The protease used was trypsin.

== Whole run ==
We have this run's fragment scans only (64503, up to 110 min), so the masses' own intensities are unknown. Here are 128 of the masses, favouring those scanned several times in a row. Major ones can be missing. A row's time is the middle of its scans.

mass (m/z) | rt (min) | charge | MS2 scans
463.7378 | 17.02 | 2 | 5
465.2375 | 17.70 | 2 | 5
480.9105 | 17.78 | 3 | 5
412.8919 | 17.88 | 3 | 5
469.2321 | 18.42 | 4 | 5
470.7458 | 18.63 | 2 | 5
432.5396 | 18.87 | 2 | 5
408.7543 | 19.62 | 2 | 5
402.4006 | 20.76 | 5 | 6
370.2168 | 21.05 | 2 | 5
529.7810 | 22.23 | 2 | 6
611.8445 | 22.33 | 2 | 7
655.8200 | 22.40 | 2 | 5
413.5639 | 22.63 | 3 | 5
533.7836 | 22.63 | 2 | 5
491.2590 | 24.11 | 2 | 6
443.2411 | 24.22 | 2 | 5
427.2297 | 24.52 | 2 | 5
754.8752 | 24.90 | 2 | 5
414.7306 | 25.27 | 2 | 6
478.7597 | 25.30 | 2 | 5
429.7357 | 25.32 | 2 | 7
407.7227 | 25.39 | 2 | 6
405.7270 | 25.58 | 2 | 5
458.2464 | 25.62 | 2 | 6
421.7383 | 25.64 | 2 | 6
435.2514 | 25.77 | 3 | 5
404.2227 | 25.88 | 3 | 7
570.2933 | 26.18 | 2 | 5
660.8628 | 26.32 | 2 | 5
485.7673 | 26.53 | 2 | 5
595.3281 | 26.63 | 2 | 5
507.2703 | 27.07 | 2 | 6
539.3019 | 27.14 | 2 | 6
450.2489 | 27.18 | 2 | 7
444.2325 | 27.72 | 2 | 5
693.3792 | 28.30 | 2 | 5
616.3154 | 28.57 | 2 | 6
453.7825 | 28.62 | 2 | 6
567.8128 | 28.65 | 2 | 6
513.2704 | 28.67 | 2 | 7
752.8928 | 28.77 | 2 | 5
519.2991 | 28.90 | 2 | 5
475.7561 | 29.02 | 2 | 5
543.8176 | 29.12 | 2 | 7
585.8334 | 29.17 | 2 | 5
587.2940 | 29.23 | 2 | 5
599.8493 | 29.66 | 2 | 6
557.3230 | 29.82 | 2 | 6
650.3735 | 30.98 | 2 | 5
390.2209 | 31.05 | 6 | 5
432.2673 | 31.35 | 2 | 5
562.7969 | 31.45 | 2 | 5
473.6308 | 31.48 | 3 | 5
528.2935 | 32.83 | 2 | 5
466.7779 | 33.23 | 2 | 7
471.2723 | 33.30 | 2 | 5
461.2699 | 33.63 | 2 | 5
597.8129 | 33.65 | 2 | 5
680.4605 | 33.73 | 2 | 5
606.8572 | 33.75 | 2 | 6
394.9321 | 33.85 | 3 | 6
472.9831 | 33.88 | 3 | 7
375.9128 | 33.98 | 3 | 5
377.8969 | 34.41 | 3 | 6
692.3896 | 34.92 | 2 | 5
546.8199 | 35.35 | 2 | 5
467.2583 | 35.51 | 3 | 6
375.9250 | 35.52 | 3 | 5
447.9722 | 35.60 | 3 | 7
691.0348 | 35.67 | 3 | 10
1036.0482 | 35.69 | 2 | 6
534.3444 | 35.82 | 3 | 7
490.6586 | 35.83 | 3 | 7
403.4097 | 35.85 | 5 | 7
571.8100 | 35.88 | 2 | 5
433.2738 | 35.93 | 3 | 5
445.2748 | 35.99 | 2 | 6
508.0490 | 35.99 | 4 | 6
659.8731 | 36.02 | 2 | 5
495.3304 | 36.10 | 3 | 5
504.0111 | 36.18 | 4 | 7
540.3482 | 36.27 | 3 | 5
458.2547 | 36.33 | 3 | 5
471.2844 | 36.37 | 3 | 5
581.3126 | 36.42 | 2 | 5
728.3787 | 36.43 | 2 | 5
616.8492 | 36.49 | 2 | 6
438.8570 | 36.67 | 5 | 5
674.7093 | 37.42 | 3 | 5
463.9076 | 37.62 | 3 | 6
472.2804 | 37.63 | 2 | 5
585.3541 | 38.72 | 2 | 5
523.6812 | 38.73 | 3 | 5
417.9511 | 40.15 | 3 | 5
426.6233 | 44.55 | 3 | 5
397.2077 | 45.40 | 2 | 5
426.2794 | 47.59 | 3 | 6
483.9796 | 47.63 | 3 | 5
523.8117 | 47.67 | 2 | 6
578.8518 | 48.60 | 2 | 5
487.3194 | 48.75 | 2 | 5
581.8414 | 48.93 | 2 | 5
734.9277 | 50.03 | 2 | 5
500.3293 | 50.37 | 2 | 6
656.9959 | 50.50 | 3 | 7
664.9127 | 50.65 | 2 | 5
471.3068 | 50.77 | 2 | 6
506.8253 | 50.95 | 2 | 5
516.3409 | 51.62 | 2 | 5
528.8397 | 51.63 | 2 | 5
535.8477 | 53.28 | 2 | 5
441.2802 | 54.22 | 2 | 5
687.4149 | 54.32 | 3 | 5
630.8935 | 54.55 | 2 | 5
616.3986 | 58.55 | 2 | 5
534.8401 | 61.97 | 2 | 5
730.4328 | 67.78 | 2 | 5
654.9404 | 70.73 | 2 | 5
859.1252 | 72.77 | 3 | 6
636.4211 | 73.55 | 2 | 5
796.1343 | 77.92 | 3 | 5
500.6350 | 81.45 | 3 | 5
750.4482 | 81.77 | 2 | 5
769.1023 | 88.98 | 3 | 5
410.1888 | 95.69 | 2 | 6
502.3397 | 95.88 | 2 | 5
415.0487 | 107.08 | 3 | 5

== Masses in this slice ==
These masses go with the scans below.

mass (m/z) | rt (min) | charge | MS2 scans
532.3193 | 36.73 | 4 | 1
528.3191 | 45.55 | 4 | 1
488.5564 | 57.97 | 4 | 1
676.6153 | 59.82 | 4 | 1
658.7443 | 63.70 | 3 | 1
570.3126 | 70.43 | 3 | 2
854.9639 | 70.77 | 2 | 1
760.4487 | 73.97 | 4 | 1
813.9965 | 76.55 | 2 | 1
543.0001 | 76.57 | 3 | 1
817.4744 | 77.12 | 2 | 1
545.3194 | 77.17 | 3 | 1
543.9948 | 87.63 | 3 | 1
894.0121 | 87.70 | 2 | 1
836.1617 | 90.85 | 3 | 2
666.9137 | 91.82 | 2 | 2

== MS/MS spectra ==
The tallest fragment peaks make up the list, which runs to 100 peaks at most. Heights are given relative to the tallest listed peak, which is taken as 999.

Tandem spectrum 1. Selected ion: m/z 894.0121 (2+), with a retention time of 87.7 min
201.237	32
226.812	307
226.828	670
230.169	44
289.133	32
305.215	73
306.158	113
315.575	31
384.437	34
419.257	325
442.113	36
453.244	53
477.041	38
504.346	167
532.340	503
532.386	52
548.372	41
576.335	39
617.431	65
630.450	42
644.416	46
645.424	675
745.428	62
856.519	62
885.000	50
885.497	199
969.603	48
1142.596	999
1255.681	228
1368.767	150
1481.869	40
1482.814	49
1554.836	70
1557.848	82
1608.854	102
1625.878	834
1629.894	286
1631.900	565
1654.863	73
Annotation:
306.158,y2 +MR
1142.596,y10
1255.681,y11 +I
1368.767,y12 +I
419.257,b1 +[+304.2071]-N
532.340,b2 +I
645.424,b3 +I
856.519,b5 +PN
969.603,b6 +L
1481.869,b11
289.133,y2-NH3
504.346,a2
617.431,a3
885.000,precursor-H2O++
885.497,precursor-NH3++
453.244,int PNLQ
305.215,intact tag
First choice: [+304.2071]-NIIPNLQALAEMR
P(correct): 0.99

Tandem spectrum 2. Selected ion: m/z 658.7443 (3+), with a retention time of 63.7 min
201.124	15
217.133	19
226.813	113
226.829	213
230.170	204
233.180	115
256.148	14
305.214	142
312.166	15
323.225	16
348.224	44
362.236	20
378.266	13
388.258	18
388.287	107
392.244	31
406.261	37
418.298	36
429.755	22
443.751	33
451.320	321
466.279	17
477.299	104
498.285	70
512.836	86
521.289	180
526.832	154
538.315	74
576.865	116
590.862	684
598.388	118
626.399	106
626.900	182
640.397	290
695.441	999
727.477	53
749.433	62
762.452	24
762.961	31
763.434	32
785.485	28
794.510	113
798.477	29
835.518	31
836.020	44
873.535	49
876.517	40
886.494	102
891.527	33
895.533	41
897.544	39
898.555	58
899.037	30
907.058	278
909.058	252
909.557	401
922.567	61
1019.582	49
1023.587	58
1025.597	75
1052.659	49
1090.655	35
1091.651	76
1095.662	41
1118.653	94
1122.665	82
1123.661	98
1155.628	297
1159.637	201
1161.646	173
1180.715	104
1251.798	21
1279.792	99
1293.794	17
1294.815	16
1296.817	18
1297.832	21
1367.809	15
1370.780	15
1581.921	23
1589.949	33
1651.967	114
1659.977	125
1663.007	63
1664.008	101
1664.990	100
Annotation:
451.320,y1 +K[+304.2071]
598.388,y2 +F
695.441,y3 +P
348.224,y3++
794.510,y4 +V
922.567,y5 +Q
727.477,y7++ +K[+304.2071]V
406.261,b1 +[+304.2071]-T
521.289,b2 +D
477.299,b3++ +K[+304.2071]
1052.659,b4 +V
526.832,b4++
1180.715,b5 +Q
590.862,b5++
1279.792,b6 +V
640.397,b6++
762.452,b8++ +PF
378.266,a1
1251.798,a6
305.214,intact tag
First choice: [+304.2071]-TDK[+304.2071]VQVPFK[+304.2071]
P(correct): 0.99

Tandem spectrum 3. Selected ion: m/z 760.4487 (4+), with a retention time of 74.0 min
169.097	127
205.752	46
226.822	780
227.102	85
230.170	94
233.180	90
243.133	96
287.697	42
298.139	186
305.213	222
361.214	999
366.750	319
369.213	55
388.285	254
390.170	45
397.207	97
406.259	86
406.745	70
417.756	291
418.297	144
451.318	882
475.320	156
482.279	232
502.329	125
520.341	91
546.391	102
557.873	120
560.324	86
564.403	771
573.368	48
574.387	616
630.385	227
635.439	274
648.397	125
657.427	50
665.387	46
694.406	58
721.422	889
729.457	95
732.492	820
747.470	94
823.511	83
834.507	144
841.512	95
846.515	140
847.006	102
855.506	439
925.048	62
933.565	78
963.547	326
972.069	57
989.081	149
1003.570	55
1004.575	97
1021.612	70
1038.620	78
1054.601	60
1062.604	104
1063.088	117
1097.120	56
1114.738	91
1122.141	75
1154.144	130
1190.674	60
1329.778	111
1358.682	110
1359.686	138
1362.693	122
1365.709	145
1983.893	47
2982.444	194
Annotation:
451.318,y1 +K[+304.2071]
564.403,y2 +L
635.439,y3 +A
732.492,y4 +P
366.750,y4++
933.565,y6 +SN
1329.778,y10
665.387,y10++
925.048,y12++ +SK[+304.2071]
989.081,y14++ +GA
1038.620,y15++ +V
418.297,b1 +[+304.2071]-I
475.320,b2 +G
574.387,b3 +V
721.422,b4 +M[+15.9949]
834.507,b5 +I
963.547,b6 +E
1190.674,b9 +VGA
855.506,b11++ +SK[+304.2071]
1097.120,b16++
1154.144,b17++ +N
657.427,b4-CH4SO
546.391,a3
169.097,int PA
227.102,int PE
243.133,int IE
298.139,int PEA
390.170,int M[+15.9949]IE
397.207,int PEAV
502.329,int SK[+304.2071]-H2O
520.341,int SK[+304.2071]
648.397,int GASK[+304.2071]
305.213,intact tag
First choice: [+304.2071]-IGVM[+15.9949]IEVGASK[+304.2071]PEAVSNPALK[+304.2071]
P(correct): 0.99

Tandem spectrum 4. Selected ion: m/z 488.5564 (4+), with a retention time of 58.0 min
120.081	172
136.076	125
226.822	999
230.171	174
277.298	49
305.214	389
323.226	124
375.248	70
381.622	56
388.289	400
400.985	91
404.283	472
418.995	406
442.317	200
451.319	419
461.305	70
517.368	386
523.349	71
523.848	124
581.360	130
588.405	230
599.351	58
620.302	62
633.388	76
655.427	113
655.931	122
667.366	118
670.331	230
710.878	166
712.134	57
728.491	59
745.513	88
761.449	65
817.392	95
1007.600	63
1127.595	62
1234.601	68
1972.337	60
Annotation:
451.319,y1 +K[+304.2071]
442.317,y2++ +K[+304.2071]
523.848,y3++ +Y
581.360,y4++ +D
404.283,b1 +[+304.2071]-V
517.368,b2 +L
588.405,b3 +A
136.076,immonium Y
305.214,intact tag
First choice: [+304.2071]-VLATTDYK[+304.2071]K[+304.2071]
P(correct): 0.99

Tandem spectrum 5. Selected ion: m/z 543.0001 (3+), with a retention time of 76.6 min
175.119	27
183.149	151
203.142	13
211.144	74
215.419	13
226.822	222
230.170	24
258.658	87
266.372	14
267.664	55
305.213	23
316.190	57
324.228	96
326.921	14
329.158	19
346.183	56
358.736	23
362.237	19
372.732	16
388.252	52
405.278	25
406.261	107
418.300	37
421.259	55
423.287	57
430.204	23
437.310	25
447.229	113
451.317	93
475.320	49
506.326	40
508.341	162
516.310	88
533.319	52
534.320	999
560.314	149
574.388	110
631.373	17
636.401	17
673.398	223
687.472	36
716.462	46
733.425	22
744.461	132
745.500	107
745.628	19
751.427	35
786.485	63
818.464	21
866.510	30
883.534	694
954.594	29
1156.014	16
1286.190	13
Annotation:
175.119,y1 +R
346.183,y4 +GGG
447.229,y5 +T
560.314,y6 +I
673.398,y7 +L
786.485,y8 +I
883.534,y9 +P
406.261,b1 +[+304.2071]-T
534.320,b2 +Q
631.373,b3 +P
744.461,b4 +L
954.594,b6 +PI
329.158,y4-NH3
430.204,y5-NH3
866.510,y9-NH3
516.310,b2-H2O
506.326,a2
716.462,a4
183.149,int PL-CO
211.144,int PL
324.228,int LPI
437.310,int LPIL
305.213,intact tag
First choice: [+304.2071]-TQPLPILITGGGR
P(correct): 0.99

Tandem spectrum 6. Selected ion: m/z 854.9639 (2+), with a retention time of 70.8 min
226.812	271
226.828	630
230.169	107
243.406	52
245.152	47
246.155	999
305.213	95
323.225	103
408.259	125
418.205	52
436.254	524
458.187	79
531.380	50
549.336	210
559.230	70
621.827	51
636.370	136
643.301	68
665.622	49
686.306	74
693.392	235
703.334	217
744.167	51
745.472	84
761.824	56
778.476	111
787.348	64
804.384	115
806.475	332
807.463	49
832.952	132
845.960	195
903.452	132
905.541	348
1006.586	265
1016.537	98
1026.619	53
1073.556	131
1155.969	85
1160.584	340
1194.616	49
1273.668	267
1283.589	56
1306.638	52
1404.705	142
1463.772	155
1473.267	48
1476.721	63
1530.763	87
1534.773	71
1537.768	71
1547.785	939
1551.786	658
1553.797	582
Annotation:
246.155,y2 +AR
418.205,y4 +GD
703.334,y7 +PTS
804.384,y8 +T
903.452,y9 +V
1016.537,y10 +L
1073.556,y11 +G
1160.584,y12 +S
1273.668,y13 +L
436.254,b1 +[+304.2071]-M
549.336,b2 +L
636.370,b3 +S
693.392,b4 +G
806.475,b5 +L
905.541,b6 +V
1006.586,b7 +T
1463.772,b12
686.306,y7-NH3
787.348,y8-NH3
408.259,a1
778.476,a5
845.960,precursor-H2O++
458.187,int PTSGD
305.213,intact tag
First choice: [+304.2071]-MLSGLVTPTSGDAR
P(correct): 0.99

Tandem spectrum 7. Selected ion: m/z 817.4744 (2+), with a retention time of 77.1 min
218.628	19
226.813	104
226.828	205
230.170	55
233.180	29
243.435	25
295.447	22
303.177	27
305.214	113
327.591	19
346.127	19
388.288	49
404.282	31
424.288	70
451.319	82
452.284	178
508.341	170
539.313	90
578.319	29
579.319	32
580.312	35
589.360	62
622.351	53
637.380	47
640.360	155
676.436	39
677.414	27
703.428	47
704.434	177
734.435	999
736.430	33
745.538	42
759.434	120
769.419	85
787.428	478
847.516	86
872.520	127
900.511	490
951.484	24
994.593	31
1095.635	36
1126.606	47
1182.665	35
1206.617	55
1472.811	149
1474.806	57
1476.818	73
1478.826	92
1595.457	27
Annotation:
451.319,y1 +K[+304.2071]
508.341,y2 +G
637.380,y3 +E
734.435,y4 +P
847.516,y5 +I
994.593,y6 +F
1095.635,y7 +T
1182.665,y8 +S
452.284,b1 +[+304.2071]-F
539.313,b2 +S
640.360,b3 +T
787.428,b4 +F
900.511,b5 +I
1126.606,b7 +PE
622.351,b3-H2O
769.419,b4-H2O
424.288,a1
759.434,a4
872.520,a5
305.214,intact tag
First choice: [+304.2071]-FSTFIPEGK[+304.2071]
P(correct): 0.99

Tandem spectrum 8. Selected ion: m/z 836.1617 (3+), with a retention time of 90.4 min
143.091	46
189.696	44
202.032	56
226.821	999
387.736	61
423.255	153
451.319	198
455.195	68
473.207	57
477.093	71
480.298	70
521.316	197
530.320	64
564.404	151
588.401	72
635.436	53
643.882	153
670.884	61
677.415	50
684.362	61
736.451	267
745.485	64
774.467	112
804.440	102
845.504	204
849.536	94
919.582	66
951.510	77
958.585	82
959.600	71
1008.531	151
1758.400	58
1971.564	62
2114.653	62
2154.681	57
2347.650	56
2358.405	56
Annotation:
451.319,y1 +K[+304.2071]
564.404,y2 +I
736.451,y4 +GD
849.536,y5 +I
588.401,b3 +[+304.2071]-LAV
774.467,b5 +GE
845.504,b6 +A
958.585,b7 +L
480.298,y6-H2O++
First choice: [+304.2071]-LAVGEALTNIAATQIGDIK[+304.2071]
P(correct): 0.90

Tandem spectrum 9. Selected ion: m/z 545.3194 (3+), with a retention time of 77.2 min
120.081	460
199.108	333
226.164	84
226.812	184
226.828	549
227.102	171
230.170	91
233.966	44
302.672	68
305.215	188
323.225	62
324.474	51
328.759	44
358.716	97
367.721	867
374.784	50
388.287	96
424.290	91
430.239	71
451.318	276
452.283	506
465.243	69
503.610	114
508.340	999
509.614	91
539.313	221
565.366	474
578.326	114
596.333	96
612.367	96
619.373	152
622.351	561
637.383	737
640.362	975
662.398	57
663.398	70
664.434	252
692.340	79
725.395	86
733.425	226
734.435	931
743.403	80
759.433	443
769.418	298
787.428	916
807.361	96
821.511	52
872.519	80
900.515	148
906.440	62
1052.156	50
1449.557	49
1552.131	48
Same neutral mass as scan 7, at another charge and at about the same time. Recurring here: that scan's b2, b3, b4, b5, y1, y2, y3 and y4.
Annotation:
451.318,y1 +K[+304.2071]
226.164,y1++
508.340,y2 +G
637.383,y3 +E
734.435,y4 +P
367.721,y4++
452.283,b1 +[+304.2071]-F
539.313,b2 +S
640.362,b3 +T
787.428,b4 +F
900.515,b5 +I
619.373,y3-H2O
358.716,y4-H2O++
622.351,b3-H2O
769.418,b4-H2O
424.290,a1
612.367,a3
759.433,a4
872.519,a5
199.108,int PE-CO
227.102,int PE
120.081,immonium F
305.215,intact tag
First choice: [+304.2071]-FSTFIPEGK[+304.2071]
P(correct): 0.99

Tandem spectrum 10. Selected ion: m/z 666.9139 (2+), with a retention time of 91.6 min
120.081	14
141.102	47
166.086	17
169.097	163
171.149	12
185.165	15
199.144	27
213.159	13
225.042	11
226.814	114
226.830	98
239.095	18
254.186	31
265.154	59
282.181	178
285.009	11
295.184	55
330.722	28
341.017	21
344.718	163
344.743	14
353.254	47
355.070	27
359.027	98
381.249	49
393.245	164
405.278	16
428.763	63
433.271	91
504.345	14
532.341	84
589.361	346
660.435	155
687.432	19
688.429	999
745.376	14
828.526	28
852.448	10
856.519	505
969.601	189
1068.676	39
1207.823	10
Annotation:
166.086,y1 +F
265.154,y2 +V
433.271,b1 +[+304.2071]-Q
532.341,b2 +V
589.361,b3 +G
688.429,b4 +V
856.519,b6 +PA
969.601,b7 +L
1068.676,b8 +V
405.278,a1
504.345,a2
660.435,a4
828.526,a6
141.102,int PA-CO
169.097,int PA
171.149,int VV-CO
185.165,int LV-CO
199.144,int VV
213.159,int LV
282.181,int PAL
381.249,int VPAL
120.081,immonium F
First choice: [+304.2071]-QVGVPALVVF
P(correct): 0.99

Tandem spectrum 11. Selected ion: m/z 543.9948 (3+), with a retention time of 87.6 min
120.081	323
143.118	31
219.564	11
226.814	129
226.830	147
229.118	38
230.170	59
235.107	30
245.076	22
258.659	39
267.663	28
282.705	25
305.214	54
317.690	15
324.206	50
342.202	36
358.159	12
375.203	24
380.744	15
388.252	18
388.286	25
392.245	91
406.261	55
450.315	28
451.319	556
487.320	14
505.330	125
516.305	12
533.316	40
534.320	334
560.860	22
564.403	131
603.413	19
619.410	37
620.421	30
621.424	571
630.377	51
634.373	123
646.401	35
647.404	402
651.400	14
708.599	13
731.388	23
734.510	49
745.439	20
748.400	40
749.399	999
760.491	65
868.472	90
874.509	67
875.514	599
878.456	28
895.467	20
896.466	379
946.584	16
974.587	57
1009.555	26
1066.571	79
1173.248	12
Annotation:
451.319,y1 +K[+304.2071]
564.403,y2 +L
282.705,y2++
621.424,y3 +G
734.510,y4 +L
392.245,b1 +[+304.2071]-S
505.330,b2 +L
634.373,b3 +E
749.399,b4 +D
896.466,b5 +F
1009.555,b6 +L
1066.571,b7 +G
603.413,y3-H2O
487.320,b2-H2O
731.388,b4-H2O
878.456,b5-H2O
868.472,a5
245.076,int ED
358.159,int LED
120.081,immonium F
305.214,intact tag
First choice: [+304.2071]-SLEDFLGLK[+304.2071]
P(correct): 0.99

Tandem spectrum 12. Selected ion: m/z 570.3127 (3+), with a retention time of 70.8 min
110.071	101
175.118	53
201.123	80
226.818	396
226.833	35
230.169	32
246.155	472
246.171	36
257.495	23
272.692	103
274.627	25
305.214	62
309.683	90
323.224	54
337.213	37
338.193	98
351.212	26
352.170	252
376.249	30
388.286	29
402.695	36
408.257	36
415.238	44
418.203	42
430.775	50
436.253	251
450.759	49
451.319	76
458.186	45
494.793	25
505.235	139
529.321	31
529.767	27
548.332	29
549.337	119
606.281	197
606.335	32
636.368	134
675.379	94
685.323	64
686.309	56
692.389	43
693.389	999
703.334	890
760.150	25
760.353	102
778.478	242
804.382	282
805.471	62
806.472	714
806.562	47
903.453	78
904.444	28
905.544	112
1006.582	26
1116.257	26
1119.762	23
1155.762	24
Same neutral mass as scan 6, in a different charge state and at about the same time. Recurring here: that scan's b5, b6, b7, y2, y4, y7, y8 and y9.
Annotation:
175.118,y1 +R
246.155,y2 +A
418.203,y4 +GD
505.235,y5 +S
606.281,y6 +T
703.334,y7 +P
352.170,y7++
804.382,y8 +T
402.695,y8++
903.453,y9 +V
436.253,b1 +[+304.2071]-M
549.337,b2 +L
636.368,b3 +S
693.389,b4 +G
806.472,b5 +L
905.544,b6 +V
1006.582,b7 +T
685.323,y7-H2O
686.309,y7-NH3
675.379,b4-H2O
408.257,a1
778.478,a5
201.123,int LS
458.186,int PTSGD
305.214,intact tag
First choice: [+304.2071]-MLSGLVTPTSGDAR
P(correct): 0.99

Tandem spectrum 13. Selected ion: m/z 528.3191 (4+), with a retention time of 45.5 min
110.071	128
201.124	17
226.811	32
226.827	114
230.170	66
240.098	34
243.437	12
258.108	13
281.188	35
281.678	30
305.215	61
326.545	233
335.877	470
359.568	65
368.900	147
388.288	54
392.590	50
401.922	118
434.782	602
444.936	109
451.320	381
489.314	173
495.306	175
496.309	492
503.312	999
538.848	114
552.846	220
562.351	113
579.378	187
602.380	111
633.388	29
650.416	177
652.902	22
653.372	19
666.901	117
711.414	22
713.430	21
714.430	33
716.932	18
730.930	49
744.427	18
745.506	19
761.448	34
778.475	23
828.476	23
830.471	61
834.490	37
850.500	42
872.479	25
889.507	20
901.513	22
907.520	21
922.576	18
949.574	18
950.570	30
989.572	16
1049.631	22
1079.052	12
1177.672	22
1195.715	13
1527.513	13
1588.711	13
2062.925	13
Annotation:
451.320,y1 +K[+304.2071]
579.378,y2 +Q
650.416,y3 +A
778.475,y4 +Q
907.520,y5 +E
434.782,b2++ +[+304.2071]-MK[+304.2071]
503.312,b3++ +H
335.877,b3+++
552.846,b4++ +V
368.900,b4+++
602.380,b5++ +V
401.922,b5+++
666.901,b6++ +E
444.936,b6+++
730.930,b7++ +Q
830.471,b9++ +AQ
562.351,y2-NH3
281.678,y2-NH3++
633.388,y3-NH3
761.448,y4-NH3
889.507,y5-H2O
240.098,int EQ-H2O
258.108,int EQ
110.071,immonium H
305.215,intact tag
First choice: [+304.2071]-MK[+304.2071]HVVEQAQK[+304.2071]
P(correct): 0.99

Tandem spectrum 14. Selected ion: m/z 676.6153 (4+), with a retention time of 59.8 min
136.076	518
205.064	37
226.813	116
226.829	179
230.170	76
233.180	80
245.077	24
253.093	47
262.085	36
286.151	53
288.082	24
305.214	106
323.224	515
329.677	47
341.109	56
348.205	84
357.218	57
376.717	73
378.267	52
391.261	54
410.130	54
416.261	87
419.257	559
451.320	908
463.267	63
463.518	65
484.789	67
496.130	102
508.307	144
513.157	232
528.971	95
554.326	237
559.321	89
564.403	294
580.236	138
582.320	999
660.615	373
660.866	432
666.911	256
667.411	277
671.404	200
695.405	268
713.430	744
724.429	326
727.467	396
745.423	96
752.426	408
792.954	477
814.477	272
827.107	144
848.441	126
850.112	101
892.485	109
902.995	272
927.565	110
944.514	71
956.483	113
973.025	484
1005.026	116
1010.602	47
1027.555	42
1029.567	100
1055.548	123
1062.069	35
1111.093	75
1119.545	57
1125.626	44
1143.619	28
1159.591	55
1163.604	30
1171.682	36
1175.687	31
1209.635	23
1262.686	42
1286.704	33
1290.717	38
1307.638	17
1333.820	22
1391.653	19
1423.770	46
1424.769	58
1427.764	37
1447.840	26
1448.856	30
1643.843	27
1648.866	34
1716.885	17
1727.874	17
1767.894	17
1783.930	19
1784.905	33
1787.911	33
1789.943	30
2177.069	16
Annotation: none
First choice: unassigned

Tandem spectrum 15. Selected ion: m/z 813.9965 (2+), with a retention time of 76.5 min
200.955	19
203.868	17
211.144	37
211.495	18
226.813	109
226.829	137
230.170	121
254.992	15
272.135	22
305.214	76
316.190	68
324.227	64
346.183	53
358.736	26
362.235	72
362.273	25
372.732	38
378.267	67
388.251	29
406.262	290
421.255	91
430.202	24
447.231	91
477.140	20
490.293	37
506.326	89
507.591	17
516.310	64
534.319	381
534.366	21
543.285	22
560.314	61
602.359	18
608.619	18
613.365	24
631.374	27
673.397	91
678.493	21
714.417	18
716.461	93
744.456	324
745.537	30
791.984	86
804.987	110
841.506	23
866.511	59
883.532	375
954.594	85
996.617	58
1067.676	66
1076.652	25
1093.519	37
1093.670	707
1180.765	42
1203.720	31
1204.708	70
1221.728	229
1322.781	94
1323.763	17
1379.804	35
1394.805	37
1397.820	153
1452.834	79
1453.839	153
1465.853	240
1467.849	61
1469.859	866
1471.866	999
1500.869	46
The same neutral mass as scan 5, in a different charge state and at about the same time. Recurring here: scan 5's b3, b4, b6, y4, y5, y6, y7 and y9.
Annotation:
346.183,y4
447.231,y5 +T
560.314,y6 +I
673.397,y7 +L
883.532,y9 +PI
996.617,y10 +L
1093.670,y11 +P
1221.728,y12 +Q
406.262,b1 +[+304.2071]-T
534.319,b2 +Q
631.374,b3 +P
744.456,b4 +L
841.506,b5 +P
954.594,b6 +I
1067.676,b7 +L
1180.765,b8 +I
272.135,y3-NH3
430.202,y5-NH3
543.285,y6-NH3
866.511,y9-NH3
1076.652,y11-NH3
1203.720,y12-H2O
1204.708,y12-NH3
602.359,y12-H2O++
516.310,b2-H2O
613.365,b3-H2O
378.267,a1
506.326,a2
716.461,a4
804.987,precursor-H2O++
211.144,int PL
324.227,int LPI
534.366,int PLPIL
305.214,intact tag
First choice: [+304.2071]-TQPLPILITGGGR
P(correct): 0.99

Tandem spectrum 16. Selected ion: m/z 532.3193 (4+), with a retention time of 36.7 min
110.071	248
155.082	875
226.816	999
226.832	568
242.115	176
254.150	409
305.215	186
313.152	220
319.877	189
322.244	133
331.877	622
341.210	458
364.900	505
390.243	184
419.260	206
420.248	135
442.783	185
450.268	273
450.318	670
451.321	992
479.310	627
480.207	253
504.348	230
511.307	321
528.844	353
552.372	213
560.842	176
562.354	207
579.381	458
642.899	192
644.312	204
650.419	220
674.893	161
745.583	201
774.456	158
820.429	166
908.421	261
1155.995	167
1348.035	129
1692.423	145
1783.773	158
Compared with scan 13, this peptide measures about 16.00 Da heavier. Shared peaks include scan 13's y1, y2 and y3. Shifted by that mass, divided by the ion's charge: scan 13's b2++ to 442.783, b3++ to 511.307, b3+++ to 341.210, b4++ to 560.842, b6++ to 674.893.
Annotation:
451.321,y1 +K[+304.2071]
579.381,y2 +Q
650.419,y3 +A
442.783,b2++ +[+304.2071]-M[+15.9949]K[+304.2071]
511.307,b3++ +H
341.210,b3+++
560.842,b4++ +V
674.893,b6++ +VE
450.268,b6+++
774.456,b8++ +QA
562.354,y2-NH3
110.071,immonium H
305.215,intact tag
First choice: [+304.2071]-M[+15.9949]K[+304.2071]HVVEQAQK[+304.2071]
P(correct): 0.99

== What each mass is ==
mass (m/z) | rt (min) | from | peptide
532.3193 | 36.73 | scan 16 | [+304.2071]-M[+15.9949]K[+304.2071]HVVEQAQK[+304.2071]
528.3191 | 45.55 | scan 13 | [+304.2071]-MK[+304.2071]HVVEQAQK[+304.2071]
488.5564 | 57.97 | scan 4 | [+304.2071]-VLATTDYK[+304.2071]K[+304.2071]
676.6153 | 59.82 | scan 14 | unknown
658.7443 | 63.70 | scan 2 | [+304.2071]-TDK[+304.2071]VQVPFK[+304.2071]
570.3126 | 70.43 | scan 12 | [+304.2071]-MLSGLVTPTSGDAR
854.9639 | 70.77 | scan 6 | [+304.2071]-MLSGLVTPTSGDAR
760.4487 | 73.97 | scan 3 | [+304.2071]-IGVM[+15.9949]IEVGASK[+304.2071]PEAVSNPALK[+304.2071]
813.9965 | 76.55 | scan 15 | [+304.2071]-TQPLPILITGGGR
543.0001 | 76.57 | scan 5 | [+304.2071]-TQPLPILITGGGR
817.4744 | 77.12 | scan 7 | [+304.2071]-FSTFIPEGK[+304.2071]
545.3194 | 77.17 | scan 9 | [+304.2071]-FSTFIPEGK[+304.2071]
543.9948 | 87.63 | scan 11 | [+304.2071]-SLEDFLGLK[+304.2071]
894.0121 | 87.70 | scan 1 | [+304.2071]-NIIPNLQALAEMR
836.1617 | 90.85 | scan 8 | [+304.2071]-LAVGEALTNIAATQIGDIK[+304.2071]
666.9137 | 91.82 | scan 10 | [+304.2071]-QVGVPALVVF